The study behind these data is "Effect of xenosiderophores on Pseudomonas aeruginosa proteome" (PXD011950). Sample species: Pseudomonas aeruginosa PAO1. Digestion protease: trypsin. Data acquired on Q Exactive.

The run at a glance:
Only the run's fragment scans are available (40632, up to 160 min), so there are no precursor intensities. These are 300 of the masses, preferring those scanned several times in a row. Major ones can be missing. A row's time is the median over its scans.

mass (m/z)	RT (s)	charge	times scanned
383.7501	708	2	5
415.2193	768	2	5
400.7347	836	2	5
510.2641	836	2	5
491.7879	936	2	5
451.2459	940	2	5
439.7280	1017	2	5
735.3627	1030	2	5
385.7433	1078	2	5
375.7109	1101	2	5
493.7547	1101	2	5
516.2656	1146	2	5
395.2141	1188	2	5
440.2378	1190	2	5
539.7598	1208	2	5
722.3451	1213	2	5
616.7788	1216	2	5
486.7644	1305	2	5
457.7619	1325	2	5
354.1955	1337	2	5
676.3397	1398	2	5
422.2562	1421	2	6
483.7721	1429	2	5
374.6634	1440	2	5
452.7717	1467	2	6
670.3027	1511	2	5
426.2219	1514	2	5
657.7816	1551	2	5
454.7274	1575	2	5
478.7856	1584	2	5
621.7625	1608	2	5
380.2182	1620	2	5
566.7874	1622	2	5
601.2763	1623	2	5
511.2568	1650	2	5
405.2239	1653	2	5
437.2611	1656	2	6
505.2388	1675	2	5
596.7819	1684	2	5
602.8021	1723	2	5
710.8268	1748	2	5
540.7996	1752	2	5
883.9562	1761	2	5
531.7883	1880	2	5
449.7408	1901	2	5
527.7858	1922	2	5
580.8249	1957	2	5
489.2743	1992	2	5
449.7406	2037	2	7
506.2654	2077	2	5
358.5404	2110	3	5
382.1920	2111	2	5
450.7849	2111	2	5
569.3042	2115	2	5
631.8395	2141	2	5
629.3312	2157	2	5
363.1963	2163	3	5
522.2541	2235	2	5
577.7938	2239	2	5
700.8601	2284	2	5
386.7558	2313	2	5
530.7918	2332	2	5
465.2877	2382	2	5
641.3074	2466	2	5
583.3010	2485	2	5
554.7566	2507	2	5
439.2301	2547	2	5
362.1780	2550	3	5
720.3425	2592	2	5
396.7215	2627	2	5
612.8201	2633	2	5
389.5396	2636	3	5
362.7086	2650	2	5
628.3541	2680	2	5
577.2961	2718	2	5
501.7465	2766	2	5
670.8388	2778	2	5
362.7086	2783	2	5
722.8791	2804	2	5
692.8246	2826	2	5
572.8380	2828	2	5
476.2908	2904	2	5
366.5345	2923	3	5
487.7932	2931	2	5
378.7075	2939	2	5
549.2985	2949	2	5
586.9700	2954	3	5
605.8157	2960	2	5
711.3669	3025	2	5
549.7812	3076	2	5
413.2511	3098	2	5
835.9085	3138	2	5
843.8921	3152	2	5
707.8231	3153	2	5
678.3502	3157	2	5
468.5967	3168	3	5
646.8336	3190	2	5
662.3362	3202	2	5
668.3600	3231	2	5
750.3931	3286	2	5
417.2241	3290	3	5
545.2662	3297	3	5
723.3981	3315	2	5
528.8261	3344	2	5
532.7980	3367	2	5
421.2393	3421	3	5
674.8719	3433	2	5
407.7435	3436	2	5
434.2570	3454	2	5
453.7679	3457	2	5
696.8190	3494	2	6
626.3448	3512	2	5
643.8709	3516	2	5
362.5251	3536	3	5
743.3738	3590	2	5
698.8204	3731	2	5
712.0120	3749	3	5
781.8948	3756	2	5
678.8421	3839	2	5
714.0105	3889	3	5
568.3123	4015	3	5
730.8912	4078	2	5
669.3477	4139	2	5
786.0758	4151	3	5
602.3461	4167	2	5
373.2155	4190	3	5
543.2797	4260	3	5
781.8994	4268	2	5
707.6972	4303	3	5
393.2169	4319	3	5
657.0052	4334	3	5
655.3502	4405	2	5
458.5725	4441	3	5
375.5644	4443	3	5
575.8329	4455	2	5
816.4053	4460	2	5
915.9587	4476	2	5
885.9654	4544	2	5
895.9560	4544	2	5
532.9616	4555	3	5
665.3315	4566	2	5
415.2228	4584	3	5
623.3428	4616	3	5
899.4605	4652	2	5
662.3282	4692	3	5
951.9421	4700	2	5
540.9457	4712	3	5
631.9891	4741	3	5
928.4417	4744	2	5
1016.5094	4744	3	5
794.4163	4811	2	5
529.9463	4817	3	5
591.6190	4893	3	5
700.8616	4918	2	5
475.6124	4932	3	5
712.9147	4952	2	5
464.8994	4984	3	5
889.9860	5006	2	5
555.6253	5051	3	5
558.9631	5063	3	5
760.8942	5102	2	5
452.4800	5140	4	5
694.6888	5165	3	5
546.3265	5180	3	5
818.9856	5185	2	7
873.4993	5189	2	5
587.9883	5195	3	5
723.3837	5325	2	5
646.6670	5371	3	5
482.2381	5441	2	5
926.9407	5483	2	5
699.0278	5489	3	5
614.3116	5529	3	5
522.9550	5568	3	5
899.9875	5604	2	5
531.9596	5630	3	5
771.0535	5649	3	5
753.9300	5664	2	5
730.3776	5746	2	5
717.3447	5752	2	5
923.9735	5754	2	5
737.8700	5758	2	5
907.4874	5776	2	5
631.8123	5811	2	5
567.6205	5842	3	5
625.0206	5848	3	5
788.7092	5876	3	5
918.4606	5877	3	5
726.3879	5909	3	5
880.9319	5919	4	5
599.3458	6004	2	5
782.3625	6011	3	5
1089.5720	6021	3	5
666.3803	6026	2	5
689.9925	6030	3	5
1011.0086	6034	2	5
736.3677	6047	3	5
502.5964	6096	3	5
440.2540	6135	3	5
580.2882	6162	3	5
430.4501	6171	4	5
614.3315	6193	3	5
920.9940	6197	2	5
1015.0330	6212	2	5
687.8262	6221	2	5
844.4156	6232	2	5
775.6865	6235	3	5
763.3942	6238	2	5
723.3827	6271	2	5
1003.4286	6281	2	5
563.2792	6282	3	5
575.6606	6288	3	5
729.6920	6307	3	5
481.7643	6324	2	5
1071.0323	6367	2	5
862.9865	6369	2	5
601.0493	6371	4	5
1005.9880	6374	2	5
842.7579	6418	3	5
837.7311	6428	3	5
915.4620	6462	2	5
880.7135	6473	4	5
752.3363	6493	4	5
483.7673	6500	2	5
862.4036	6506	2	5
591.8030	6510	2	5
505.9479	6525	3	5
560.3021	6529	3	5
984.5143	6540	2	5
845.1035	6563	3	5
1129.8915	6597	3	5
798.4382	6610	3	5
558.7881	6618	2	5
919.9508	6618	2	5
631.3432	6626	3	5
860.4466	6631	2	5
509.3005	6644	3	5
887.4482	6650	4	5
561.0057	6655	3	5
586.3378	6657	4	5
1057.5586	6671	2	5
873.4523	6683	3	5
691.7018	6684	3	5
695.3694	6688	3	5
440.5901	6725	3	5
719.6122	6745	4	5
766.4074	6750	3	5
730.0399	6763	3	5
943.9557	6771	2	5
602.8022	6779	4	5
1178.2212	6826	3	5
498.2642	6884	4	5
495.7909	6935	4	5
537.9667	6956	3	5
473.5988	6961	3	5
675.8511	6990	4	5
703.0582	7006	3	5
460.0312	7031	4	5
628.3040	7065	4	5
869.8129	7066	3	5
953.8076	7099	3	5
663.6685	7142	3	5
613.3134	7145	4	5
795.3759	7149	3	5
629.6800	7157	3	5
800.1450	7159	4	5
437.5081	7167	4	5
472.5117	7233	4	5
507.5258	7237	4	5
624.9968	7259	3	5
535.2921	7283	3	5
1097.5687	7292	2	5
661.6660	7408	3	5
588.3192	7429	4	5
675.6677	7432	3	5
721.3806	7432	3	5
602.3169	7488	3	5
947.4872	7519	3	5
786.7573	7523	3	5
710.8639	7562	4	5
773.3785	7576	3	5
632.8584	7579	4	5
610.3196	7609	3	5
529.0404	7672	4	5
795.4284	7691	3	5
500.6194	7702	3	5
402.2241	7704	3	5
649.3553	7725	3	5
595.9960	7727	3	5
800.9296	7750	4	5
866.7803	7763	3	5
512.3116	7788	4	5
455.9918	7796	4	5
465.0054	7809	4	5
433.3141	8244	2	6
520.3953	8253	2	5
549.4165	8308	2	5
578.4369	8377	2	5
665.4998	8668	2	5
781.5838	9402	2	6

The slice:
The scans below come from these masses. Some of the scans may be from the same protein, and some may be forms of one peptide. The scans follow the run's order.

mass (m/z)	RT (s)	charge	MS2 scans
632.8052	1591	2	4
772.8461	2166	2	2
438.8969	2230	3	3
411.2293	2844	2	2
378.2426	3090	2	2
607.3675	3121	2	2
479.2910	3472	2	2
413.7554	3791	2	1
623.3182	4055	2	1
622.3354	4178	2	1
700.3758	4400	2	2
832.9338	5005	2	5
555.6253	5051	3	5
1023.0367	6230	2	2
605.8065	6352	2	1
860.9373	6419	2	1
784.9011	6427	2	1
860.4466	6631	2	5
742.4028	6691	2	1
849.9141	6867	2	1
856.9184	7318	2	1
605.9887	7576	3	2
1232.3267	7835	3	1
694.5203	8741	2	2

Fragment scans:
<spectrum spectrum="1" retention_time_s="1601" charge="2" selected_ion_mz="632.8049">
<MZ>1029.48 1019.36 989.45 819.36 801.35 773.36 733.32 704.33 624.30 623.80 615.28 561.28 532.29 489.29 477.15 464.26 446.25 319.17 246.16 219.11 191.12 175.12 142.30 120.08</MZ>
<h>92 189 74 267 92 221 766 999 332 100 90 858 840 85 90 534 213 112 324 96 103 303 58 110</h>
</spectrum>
Best candidate: FAARN[Deamidated]GDQQTR
Est. probability: 0.99
Other contenders: n/a
Ions assigned:
175.12	y1
532.29	y4
704.33	y6
819.36	y7
219.11	b2
446.25	b4
561.28	b5
733.32	b7
989.45	b9
801.35	y7-H2O
1029.48	y9-NH3
191.12	a2
623.80	parent-H2O(2+)
624.30	parent-NH3(2+)
120.08	imm(F)

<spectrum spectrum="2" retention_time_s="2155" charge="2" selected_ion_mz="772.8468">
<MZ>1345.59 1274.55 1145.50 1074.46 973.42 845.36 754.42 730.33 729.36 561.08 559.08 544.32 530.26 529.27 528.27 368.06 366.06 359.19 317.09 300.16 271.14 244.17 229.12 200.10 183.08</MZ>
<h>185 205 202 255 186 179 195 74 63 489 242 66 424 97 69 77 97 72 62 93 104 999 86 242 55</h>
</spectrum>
Best candidate: AQAEATQDAEPERE
Est. probability: 0.99
Other contenders: n/a
Ions assigned:
530.26	y4
730.33	y6
845.36	y7
973.42	y8
1074.46	y9
1145.50	y10
1274.55	y11
1345.59	y12
200.10	b2
271.14	b3
183.08	b2-NH3

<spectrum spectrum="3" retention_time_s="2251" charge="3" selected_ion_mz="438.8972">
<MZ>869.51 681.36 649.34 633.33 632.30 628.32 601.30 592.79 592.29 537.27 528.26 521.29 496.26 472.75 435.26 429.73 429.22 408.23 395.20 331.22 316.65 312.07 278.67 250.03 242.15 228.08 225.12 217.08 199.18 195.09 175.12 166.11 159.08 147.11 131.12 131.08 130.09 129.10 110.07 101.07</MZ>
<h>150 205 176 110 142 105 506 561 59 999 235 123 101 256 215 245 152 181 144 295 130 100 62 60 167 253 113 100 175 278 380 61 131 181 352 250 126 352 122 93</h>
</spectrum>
Best candidate: LQEEAVQADRR
Est. probability: 0.99
Other contenders: n/a
Ions assigned:
175.12	y1
331.22	y2
166.11	y2(2+)
408.23	y7(2+)
472.75	y8(2+)
537.27	y9(2+)
601.30	y10(2+)
242.15	b2
429.22	y3-NH3
628.32	y5-NH3
528.26	y9-H2O(2+)
592.29	y10-H2O(2+)
592.79	y10-NH3(2+)
225.12	b2-NH3
101.07	imm(Q)

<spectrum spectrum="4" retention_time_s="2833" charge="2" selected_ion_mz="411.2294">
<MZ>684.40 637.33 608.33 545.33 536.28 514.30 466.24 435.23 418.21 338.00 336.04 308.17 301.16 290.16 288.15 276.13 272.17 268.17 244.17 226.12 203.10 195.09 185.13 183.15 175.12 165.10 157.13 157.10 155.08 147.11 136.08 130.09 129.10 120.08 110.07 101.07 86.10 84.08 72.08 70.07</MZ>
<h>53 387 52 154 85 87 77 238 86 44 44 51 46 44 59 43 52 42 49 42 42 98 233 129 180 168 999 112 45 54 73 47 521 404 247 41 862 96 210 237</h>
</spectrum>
Best candidate: ALGYEIR
Est. probability: 0.50
Other contenders: other, probability 0.50
Ions assigned:
175.12	y1
637.33	y5
185.13	b2
157.13	a2
86.10	imm(L/I)
136.08	imm(Y)

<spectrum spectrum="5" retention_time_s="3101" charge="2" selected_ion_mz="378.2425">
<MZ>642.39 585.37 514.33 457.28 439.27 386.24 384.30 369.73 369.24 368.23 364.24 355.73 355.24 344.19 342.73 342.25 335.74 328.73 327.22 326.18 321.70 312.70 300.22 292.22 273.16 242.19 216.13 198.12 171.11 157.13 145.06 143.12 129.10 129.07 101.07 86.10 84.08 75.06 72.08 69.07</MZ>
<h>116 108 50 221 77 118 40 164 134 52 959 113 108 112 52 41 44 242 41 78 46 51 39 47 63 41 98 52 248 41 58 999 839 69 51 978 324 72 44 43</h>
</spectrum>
Best candidate: VAKNPVK
Est. probability: 0.85
Other contenders: other, probability 0.15
Ions assigned:
457.28	y4
585.37	y5
171.11	b2
129.10	y1-H2O
439.27	y4-H2O
198.12	b4-H2O(2+)
143.12	a2
369.24	parent-H2O(2+)
369.73	parent-NH3(2+)
72.08	imm(V)
84.08	imm(K-NH3)

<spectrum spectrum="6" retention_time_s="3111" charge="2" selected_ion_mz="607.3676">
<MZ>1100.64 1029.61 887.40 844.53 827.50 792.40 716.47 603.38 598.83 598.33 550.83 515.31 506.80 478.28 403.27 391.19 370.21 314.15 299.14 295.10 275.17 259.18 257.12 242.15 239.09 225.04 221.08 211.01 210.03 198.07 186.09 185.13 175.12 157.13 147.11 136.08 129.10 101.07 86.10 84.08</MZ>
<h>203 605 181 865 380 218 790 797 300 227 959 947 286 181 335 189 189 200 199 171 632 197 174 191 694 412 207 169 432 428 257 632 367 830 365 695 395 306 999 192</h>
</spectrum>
Best candidate: LAGQQLSIKGAK
Est. probability: 0.99
Other contenders: n/a
Ions assigned:
147.11	y1
275.17	y3
403.27	y4
603.38	y6
716.47	y7
844.53	y8
1029.61	y10
515.31	y10(2+)
1100.64	y11
550.83	y11(2+)
185.13	b2
242.15	b3
370.21	b4
129.10	y1-H2O
827.50	y8-NH3
478.28	y9-NH3(2+)
506.80	y10-NH3(2+)
157.13	a2
186.09	internal GQ
257.12	internal QQ
314.15	internal GQQ
84.08	imm(K-NH3)
86.10	imm(L/I)
101.07	imm(Q)

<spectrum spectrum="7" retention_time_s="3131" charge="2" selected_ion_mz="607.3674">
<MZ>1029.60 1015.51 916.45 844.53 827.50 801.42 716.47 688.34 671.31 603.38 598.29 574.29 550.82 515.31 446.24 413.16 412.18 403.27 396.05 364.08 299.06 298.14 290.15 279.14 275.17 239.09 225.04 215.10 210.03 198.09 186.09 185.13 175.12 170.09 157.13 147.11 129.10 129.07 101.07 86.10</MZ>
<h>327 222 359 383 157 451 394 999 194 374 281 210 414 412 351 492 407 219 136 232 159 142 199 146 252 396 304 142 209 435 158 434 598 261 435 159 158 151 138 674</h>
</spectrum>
The same precursor as scan 6 and at about the same time. The peaks in common include that scan's y3, y4, y6, y7, y8, y10, y10(2+) and y11(2+).
Best candidate: LAGQQLSIKGAK
Est. probability: 0.99
Other contenders: n/a
Ions assigned:
147.11	y1
275.17	y3
403.27	y4
603.38	y6
716.47	y7
844.53	y8
1029.60	y10
515.31	y10(2+)
550.82	y11(2+)
185.13	b2
129.10	y1-H2O
827.50	y8-NH3
157.13	a2
86.10	imm(L/I)
101.07	imm(Q)

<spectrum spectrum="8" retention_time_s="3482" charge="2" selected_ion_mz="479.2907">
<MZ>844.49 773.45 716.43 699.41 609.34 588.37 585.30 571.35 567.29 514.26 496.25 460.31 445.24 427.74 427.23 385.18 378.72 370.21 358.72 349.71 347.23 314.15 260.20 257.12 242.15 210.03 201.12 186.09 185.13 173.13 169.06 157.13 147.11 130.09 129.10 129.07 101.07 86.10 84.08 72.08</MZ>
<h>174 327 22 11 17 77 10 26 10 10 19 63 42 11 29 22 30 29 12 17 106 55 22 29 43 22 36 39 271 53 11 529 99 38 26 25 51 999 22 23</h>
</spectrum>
Against scan 7, the neutral mass is about 256.15 Da lighter. The peaks in common include scan 7's b2 and y1. Moved by the same mass: scan 7's y6 to 347.23 (y3 here), y7 to 460.31 (y4 here), y8 to 588.37 (y5 here), y10 to 773.45 (y7 here).
Best candidate: LAGQQLSIK
Est. probability: 0.99
Other contenders: n/a
Ions assigned:
147.11	y1
260.20	y2
347.23	y3
460.31	y4
588.37	y5
716.43	y6
358.72	y6(2+)
773.45	y7
844.49	y8
185.13	b2
242.15	b3
370.21	b4
129.10	y1-H2O
130.09	y1-NH3
571.35	y5-NH3
699.41	y6-NH3
349.71	y6-H2O(2+)
378.72	y7-NH3(2+)
157.13	a2
129.07	internal AG
173.13	internal LS-CO
186.09	internal GQ
201.12	internal LS
257.12	internal QQ
314.15	internal GQQ
385.18	internal AGQQ
427.23	internal GQQL
84.08	imm(K-NH3)
86.10	imm(L/I)
101.07	imm(Q)

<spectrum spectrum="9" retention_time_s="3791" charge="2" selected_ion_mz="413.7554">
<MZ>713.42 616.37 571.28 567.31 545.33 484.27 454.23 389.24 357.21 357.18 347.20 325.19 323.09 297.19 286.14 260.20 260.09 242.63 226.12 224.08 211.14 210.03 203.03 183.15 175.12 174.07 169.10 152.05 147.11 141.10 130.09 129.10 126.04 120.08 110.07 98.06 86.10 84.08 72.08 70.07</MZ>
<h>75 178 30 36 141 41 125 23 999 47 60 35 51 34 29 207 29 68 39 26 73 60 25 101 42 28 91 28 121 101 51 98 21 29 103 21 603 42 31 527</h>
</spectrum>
Best candidate: LPAGVEIK
Est. probability: 0.99
Other contenders: n/a
Ions assigned:
147.11	y1
260.20	y2
389.24	y3
545.33	y5
616.37	y6
713.42	y7
357.21	y7(2+)
211.14	b2
567.31	b6
129.10	y1-H2O
130.09	y1-NH3
183.15	a2
141.10	internal PA-CO
169.10	internal PA
226.12	internal PAG
286.14	internal GVE
325.19	internal PAGV
357.18	internal AGVE
454.23	internal PAGVE
70.07	imm(P)
72.08	imm(V)
84.08	imm(K-NH3)
86.10	imm(L/I)

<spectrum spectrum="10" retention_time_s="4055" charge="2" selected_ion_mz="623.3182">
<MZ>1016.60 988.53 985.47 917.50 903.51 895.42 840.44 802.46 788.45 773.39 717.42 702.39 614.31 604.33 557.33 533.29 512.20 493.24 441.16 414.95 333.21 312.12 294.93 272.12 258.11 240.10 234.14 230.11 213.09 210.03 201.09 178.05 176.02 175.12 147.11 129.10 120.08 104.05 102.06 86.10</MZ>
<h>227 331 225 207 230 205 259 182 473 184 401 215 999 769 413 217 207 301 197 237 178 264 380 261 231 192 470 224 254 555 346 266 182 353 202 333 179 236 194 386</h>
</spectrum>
Best candidate: QEAEAIAAEVSK
Est. probability: 0.99
Other contenders: n/a
Ions assigned:
147.11	y1
234.14	y2
333.21	y3
533.29	y5
604.33	y6
717.42	y7
788.45	y8
917.50	y9
988.53	y10
258.11	b2
129.10	y1-H2O
240.10	b2-H2O
312.12	b3-NH3
441.16	b4-NH3
512.20	b5-NH3
895.42	b9-H2O
230.11	a2
614.31	parent-H2O(2+)
201.09	internal EA
272.12	internal AEA
86.10	imm(L/I)
102.06	imm(E)

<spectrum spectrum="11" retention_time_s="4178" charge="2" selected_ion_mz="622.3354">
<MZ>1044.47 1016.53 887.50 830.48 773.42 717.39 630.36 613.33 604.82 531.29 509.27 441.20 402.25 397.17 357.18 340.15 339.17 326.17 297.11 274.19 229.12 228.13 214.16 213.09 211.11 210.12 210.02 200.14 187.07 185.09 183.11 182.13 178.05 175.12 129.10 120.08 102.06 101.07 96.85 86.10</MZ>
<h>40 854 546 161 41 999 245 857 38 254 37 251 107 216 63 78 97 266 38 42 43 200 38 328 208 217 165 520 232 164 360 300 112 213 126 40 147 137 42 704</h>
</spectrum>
Best candidate: QVEGLSVEQVR
Est. probability: 0.99
Other contenders: n/a
Ions assigned:
175.12	y1
274.19	y2
402.25	y3
531.29	y4
630.36	y5
717.39	y6
830.48	y7
887.50	y8
1016.53	y9
228.13	b2
357.18	b3
210.12	b2-H2O
211.11	b2-NH3
339.17	b3-H2O
340.15	b3-NH3
397.17	b4-NH3
509.27	b5-H2O
101.07	a1
200.14	a2
613.33	parent-H2O(2+)
187.07	internal EG
229.12	internal VE
86.10	imm(L/I)
102.06	imm(E)

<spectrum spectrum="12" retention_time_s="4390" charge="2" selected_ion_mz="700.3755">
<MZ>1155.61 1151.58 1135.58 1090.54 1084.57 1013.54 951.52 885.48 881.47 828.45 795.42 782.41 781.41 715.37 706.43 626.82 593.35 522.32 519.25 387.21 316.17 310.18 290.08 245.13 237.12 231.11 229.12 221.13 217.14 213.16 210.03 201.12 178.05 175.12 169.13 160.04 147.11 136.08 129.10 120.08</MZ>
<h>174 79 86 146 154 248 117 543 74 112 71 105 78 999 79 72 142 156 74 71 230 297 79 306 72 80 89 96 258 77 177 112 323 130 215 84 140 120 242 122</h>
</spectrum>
Best candidate: LMAAQGLPVSQER
Est. probability: 0.99
Other contenders: n/a
Ions assigned:
175.12	y1
519.25	y4
715.37	y6
828.45	y7
885.48	y8
1013.54	y9
1084.57	y10
1155.61	y11
245.13	b2
316.17	b3
387.21	b4
782.41	b8
217.14	a2
Likely also present: FTAEGVKEIDYK/2 at m/z 700.36, with y1 147.11, y2 310.18, y6 795.42, y8 951.52, b10 1090.54, y10 1151.58

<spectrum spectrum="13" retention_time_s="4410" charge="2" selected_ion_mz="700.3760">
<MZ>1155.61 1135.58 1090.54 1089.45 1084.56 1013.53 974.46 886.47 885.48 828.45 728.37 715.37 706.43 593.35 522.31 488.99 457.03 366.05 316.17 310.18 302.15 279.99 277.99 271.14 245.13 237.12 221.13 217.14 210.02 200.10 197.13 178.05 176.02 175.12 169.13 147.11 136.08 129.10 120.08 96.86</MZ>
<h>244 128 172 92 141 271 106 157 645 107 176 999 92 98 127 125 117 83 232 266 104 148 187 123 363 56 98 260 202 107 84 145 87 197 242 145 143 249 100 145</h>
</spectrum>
Same precursor as scan 12 and at about the same time. Shared peaks include that scan's b3, y1, y6, y7, y8, y9, y10 and y11.
Best candidate: LMAAQGLPVSQER
Est. probability: 0.90
Other contenders: n/a
Ions assigned:
175.12	y1
715.37	y6
828.45	y7
885.48	y8
1013.53	y9
1084.56	y10
1155.61	y11
245.13	b2
316.17	b3
217.14	a2
169.13	internal PV-CO
197.13	internal PV
200.10	internal AQ
271.14	internal AAQ

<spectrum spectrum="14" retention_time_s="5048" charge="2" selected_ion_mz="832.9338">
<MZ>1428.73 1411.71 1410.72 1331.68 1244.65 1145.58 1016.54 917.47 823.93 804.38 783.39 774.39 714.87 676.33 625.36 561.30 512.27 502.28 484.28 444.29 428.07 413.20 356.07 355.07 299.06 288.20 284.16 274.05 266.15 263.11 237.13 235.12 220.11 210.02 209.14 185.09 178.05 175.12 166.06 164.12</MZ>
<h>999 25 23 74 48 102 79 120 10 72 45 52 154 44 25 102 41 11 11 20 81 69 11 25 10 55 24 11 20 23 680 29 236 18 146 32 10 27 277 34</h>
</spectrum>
Best candidate: VHPSVEVIQDSGELR
Est. probability: 0.99
Other contenders: n/a
Ions assigned:
175.12	y1
288.20	y2
561.30	y5
676.33	y6
804.38	y7
917.47	y8
1016.54	y9
1145.58	y10
1244.65	y11
1331.68	y12
1428.73	y13
714.87	y13(2+)
783.39	y14(2+)
237.13	b2
1410.72	y13-H2O
1411.71	y13-NH3
774.39	y14-H2O(2+)
502.28	b5-H2O
209.14	a2
823.93	parent-H2O(2+)
185.09	internal PS
235.12	internal HP
266.15	internal PSV-H2O
284.16	internal PSV
413.20	internal PSVE
512.27	internal PSVEV
625.36	internal PSVEVI

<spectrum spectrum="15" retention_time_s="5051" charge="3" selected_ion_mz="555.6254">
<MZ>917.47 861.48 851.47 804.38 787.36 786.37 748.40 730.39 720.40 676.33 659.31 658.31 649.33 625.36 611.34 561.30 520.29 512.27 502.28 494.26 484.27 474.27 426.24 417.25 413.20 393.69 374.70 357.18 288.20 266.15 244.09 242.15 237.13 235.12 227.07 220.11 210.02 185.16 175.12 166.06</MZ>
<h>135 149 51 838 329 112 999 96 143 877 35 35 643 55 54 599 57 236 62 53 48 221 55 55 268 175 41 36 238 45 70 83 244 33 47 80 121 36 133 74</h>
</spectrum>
The same neutral mass as scan 14, at another charge and at about the same time. Shared peaks include that scan's b2, y1, y2, y5, y6, y7 and y8.
Best candidate: VHPSVEVIQDSGELR
Est. probability: 0.99
Other contenders: n/a
Ions assigned:
175.12	y1
288.20	y2
417.25	y3
474.27	y4
561.30	y5
676.33	y6
804.38	y7
917.47	y8
237.13	b2
520.29	b5
649.33	b6
748.40	b7
374.70	b7(2+)
861.48	b8
658.31	y6-H2O
786.37	y7-H2O
787.36	y7-NH3
393.69	y7-H2O(2+)
502.28	b5-H2O
730.39	b7-H2O
720.40	a7
235.12	internal HP
242.15	internal IQ
244.09	internal QD
357.18	internal IQD
413.20	internal PSVE
512.27	internal PSVEV
625.36	internal PSVEVI

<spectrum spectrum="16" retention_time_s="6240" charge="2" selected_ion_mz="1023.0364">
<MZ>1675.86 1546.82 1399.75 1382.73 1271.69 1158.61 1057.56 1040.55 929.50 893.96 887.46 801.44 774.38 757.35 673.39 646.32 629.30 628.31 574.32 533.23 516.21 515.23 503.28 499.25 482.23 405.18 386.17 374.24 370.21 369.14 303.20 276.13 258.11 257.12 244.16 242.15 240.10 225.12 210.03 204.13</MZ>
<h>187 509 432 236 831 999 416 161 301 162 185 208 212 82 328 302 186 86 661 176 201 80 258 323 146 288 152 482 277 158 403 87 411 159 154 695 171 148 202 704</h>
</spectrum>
Best candidate: LQQEFQLTQQQVAEAVGK
Est. probability: 0.99
Other contenders: n/a
Ions assigned:
204.13	y2
303.20	y3
374.24	y4
503.28	y5
574.32	y6
673.39	y7
801.44	y8
929.50	y9
1057.56	y10
1158.61	y11
1271.69	y12
1399.75	y13
1546.82	y14
1675.86	y15
242.15	b2
370.21	b3
499.25	b4
646.32	b5
774.38	b6
887.46	b7
1040.55	y10-NH3
1382.73	y13-NH3
225.12	b2-NH3
482.23	b4-NH3
628.31	b5-H2O
629.30	b5-NH3
757.35	b6-NH3
240.10	internal QE-H2O
257.12	internal QQ
258.11	internal QE
276.13	internal FQ
386.17	internal QQE
405.18	internal QEF
533.23	internal QQEF

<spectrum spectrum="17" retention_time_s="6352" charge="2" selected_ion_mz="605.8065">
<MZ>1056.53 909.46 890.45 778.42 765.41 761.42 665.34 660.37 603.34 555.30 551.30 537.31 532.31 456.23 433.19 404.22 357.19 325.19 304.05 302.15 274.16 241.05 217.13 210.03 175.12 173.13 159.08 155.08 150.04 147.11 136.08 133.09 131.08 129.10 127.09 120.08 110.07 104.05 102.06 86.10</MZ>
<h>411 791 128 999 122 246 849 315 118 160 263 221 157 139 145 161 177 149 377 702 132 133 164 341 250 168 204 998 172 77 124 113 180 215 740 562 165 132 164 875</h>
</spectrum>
Best candidate: GPFMINFQTR
Est. probability: 0.99
Other contenders: n/a
Ions assigned:
175.12	y1
404.22	y3
551.30	y4
665.34	y5
778.42	y6
909.46	y7
1056.53	y8
155.08	b2
302.15	b3
433.19	b4
127.09	a2
274.16	a3
86.10	imm(L/I)
104.05	imm(M)
120.08	imm(F)
Likely also present: SAPLNMVITETGAATAAAK/3 at m/z 606.32, with y1 147.11, b2 159.08, y6 532.31, y7 603.34, y8 660.37, y9 761.42, y10 890.45

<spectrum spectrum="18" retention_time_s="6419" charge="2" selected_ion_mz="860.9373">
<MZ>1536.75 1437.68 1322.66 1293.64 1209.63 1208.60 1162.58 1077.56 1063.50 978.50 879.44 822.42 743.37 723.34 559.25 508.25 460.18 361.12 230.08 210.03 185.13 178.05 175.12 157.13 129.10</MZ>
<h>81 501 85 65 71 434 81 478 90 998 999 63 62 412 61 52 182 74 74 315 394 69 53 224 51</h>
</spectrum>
Best candidate: ALVN[Deamidated]NMVVGVSQGFER
Est. probability: 0.85
Other contenders: ALVNN[Deamidated]MVVGVSQGFER, probability 0.15
Ions assigned (best match):
175.12	y1
508.25	y4
723.34	y6
822.42	y7
879.44	y8
978.50	y9
1077.56	y10
1208.60	y11
1322.66	y12
1437.68	y13
1536.75	y14
185.13	b2
743.37	b7
157.13	a2
230.08	internal N[Deamidated]N
361.12	internal N[Deamidated]NM
460.18	internal VN[Deamidated]NM

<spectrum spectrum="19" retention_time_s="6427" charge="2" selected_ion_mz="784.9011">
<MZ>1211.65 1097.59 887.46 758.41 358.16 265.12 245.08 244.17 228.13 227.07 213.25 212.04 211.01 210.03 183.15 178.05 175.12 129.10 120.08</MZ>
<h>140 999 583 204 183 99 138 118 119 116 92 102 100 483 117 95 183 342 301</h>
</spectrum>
Best candidate: EDLNPIEEAAALQR
Est. probability: 0.90
Other contenders: n/a
Ions assigned:
175.12	y1
758.41	y7
887.46	y8
1097.59	y10
1211.65	y11
245.08	b2
358.16	b3
227.07	b2-H2O
228.13	internal LN

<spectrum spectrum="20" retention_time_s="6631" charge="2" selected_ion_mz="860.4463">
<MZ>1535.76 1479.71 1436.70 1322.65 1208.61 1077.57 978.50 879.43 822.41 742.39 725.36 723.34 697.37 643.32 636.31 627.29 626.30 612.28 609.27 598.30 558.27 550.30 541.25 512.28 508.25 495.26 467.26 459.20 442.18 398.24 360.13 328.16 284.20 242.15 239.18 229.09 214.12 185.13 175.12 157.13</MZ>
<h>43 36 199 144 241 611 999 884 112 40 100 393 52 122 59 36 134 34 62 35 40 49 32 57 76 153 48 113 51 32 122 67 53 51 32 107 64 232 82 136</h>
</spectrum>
Compared with scan 18, the neutral mass is about 0.98 Da lighter. Recurring here: that scan's y4, y6, y7, y8, y9, y10, y11 and y12. Shifted by that mass: scan 18's b7 to 742.39, y13 to 1436.70, y14 to 1535.76.
Best candidate: ALVNNMVVGVSQGFER
Est. probability: 0.99
Other contenders: n/a
Ions assigned:
175.12	y1
508.25	y4
636.31	y5
723.34	y6
822.41	y7
879.43	y8
978.50	y9
1077.57	y10
1208.61	y11
1322.65	y12
1436.70	y13
1535.76	y14
185.13	b2
284.20	b3
398.24	b4
512.28	b5
643.32	b6
742.39	b7
495.26	b5-NH3
626.30	b6-NH3
725.36	b7-NH3
157.13	a2
214.12	internal VN
229.09	internal NN
328.16	internal VNN
360.13	internal NNM
459.20	internal VNNM

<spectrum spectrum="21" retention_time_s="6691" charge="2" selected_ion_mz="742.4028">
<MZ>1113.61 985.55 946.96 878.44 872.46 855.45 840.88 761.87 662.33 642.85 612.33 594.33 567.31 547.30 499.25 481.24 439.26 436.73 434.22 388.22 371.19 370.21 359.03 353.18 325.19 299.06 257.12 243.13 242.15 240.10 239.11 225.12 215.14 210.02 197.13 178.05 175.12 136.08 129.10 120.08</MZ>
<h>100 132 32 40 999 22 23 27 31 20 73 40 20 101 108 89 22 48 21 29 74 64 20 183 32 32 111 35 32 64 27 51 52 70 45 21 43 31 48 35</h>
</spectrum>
Best candidate: ELQQIPLDLMQR
Est. probability: 0.99
Other contenders: n/a
Ions assigned:
175.12	y1
434.22	y3
547.30	y4
662.33	y5
872.46	y7
436.73	y7(2+)
985.55	y8
1113.61	y9
243.13	b2
371.19	b3
499.25	b4
612.33	b5
855.45	y7-NH3
225.12	b2-H2O
353.18	b3-H2O
481.24	b4-H2O
594.33	b5-H2O
215.14	a2
242.15	internal LQ
257.12	internal QQ
370.21	internal LQQ
439.26	internal IPLD

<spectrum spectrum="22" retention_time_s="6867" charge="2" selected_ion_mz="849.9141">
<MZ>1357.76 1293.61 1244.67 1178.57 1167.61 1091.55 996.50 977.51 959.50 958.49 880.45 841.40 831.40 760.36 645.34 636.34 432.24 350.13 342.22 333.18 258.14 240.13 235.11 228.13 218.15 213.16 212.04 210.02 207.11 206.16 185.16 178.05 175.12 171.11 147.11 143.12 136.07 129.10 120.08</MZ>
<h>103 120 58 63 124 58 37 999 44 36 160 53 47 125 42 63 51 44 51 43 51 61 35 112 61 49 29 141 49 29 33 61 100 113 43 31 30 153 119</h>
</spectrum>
Best candidate: no peptide assigned
A peptide near this m/z would explain some peaks: VASFDSNPPFGFVDAK/2 at m/z 849.41, with y1 147.11, b2 171.11, y2 218.15, b3 258.14, y3 333.18, y4 432.24, y6 636.34, y8 880.45, y9 977.51, y10 1091.55, y12 1293.61

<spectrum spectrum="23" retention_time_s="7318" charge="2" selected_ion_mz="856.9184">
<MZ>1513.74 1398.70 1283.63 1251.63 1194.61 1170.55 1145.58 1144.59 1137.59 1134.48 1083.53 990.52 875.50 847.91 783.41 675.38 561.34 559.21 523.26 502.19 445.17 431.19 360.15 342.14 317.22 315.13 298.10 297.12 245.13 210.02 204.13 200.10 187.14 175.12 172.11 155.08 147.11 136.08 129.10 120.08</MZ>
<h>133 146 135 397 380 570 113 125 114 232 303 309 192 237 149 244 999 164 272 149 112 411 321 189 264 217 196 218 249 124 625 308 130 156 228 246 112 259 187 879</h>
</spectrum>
Best candidate: QADFGGFDSLNPFIGK
Est. probability: 0.99
Other contenders: n/a
Ions assigned:
147.11	y1
204.13	y2
317.22	y3
561.34	y5
675.38	y6
875.50	y8
990.52	y9
1137.59	y10
1194.61	y11
1251.63	y12
1398.70	y13
1513.74	y14
200.10	b2
315.13	b3
129.10	y1-H2O
297.12	b3-H2O
298.10	b3-NH3
445.17	b4-NH3
502.19	b5-NH3
559.21	b6-NH3
1134.48	b11-H2O
172.11	a2
847.91	parent-H2O(2+)
245.13	internal PF
120.08	imm(F)

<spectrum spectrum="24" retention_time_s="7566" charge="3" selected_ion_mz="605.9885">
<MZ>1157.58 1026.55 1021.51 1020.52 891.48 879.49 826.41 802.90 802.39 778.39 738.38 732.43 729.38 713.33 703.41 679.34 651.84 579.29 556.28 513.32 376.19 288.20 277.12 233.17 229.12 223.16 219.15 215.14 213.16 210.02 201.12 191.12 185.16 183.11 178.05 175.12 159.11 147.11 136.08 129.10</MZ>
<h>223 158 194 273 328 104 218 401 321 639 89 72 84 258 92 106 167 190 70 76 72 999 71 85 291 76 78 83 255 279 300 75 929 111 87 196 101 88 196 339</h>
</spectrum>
Best candidate: VLFVEAHELPMFDLR
Est. probability: 0.99
Other contenders: n/a
Ions assigned:
175.12	y1
288.20	y2
778.39	y6
891.48	y7
1020.52	y8
1157.58	y9
579.29	y9(2+)
679.34	y11(2+)
802.39	y13(2+)
213.16	b2
185.16	a2
201.12	internal VE-CO
229.12	internal VE

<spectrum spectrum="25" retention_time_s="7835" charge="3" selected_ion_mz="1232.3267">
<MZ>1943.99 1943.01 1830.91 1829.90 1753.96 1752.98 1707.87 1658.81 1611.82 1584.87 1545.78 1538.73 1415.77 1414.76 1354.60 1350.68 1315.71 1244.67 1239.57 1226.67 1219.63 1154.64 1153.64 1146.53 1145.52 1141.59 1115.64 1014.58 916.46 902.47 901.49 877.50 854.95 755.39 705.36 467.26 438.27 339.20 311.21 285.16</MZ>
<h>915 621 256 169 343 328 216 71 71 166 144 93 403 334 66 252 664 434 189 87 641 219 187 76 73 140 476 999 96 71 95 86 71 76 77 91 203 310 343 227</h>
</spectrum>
Best candidate: GQVLSLSLGFSHPVDYELPAGIVAETPSQTDILIK
Est. probability: 0.90
Other contenders: n/a
Ions assigned:
1014.58	y9
1115.64	y10
1244.67	y11
1315.71	y12
1414.76	y13
1584.87	y15
1752.98	y17
285.16	b3
1226.67	b12
1829.90	b17
1943.01	b18
467.26	b5-H2O
339.20	internal LPAG
438.27	internal PAGIV
1415.77	y13 isotope
1830.91	b17 isotope

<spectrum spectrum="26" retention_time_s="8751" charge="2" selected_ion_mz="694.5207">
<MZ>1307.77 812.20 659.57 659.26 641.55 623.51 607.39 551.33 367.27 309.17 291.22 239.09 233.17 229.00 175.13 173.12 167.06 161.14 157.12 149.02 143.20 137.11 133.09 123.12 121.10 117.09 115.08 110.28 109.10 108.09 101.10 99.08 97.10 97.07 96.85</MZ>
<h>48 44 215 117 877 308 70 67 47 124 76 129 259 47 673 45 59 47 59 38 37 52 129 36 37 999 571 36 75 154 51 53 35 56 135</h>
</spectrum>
Best candidate: unidentified

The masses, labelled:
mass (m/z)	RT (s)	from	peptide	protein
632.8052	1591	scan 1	FAARN[Deamidated]GDQQTR	rplF
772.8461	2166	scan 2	AQAEATQDAEPERE	Probable binding protein component of ABC transporter (Q9I2T4)
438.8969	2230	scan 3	LQEEAVQADRR	spoOJ
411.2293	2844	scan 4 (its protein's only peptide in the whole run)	ALGYEIR (only a guess)	IncW plasmid conjugative relaxase protein TrwC (TraI homolog) (A0A6H1Q9A2), if the peptide is right (rests on one peptide)
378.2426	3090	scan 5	VAKNPVK	rplF
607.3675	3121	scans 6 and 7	LAGQQLSIKGAK	rplF
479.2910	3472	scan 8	LAGQQLSIK	rplF
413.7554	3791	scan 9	LPAGVEIK	rplF
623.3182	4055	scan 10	QEAEAIAAEVSK	Insulinase family protein (Q9I6C3)
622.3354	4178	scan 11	QVEGLSVEQVR	Insulinase family protein (Q9I6C3)
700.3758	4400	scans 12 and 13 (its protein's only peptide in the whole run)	LMAAQGLPVSQER	kynA (rests on one peptide)
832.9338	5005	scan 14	VHPSVEVIQDSGELR	rplF
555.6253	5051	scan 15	VHPSVEVIQDSGELR	rplF
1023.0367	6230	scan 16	LQQEFQLTQQQVAEAVGK	spoOJ
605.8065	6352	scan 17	GPFMINFQTR	Insulinase family protein (Q9I6C3)
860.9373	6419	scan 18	ALVN[Deamidated]NMVVGVSQGFER (site uncertain)	rplF
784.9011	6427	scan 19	EDLNPIEEAAALQR	spoOJ
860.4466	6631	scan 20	ALVNNMVVGVSQGFER	rplF
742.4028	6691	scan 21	ELQQIPLDLMQR	spoOJ
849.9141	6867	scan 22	no label	-
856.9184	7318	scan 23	QADFGGFDSLNPFIGK	Probable binding protein component of ABC transporter (Q9I2T4)
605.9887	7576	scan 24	VLFVEAHELPMFDLR	Insulinase family protein (Q9I6C3)
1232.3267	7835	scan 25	GQVLSLSLGFSHPVDYELPAGIVAETPSQTDILIK	rplF
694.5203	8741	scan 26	no label	-

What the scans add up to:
- Scans 1, 5, 6, 7, 8, 9, 14, 15, 18, 20 and 25: 8 peptides of Large ribosomal subunit protein uL6 (rplF, Q9HWF0). These scans cover residues 4-30, 37-62, 70-85 and 100-134 of its 177 residues.
- Scans 2 and 23: 2 peptides of Probable binding protein component of ABC transporter (PA1810, Q9I2T4). These scans cover residues 60-75 and 602-615 of its 615 residues.
- Scans 3, 16, 19 and 21: 4 peptides of Probable chromosome-partitioning protein ParB (spoOJ, Q9HT12). These scans cover residues 24-46 and 130-161 of its 290 residues.
- Scans 10, 11, 17 and 24: 4 peptides of Insulinase family protein (PA0371, Q9I6C3). These scans cover residues 76-90, 259-270, 361-370 and 442-452 of its 495 residues.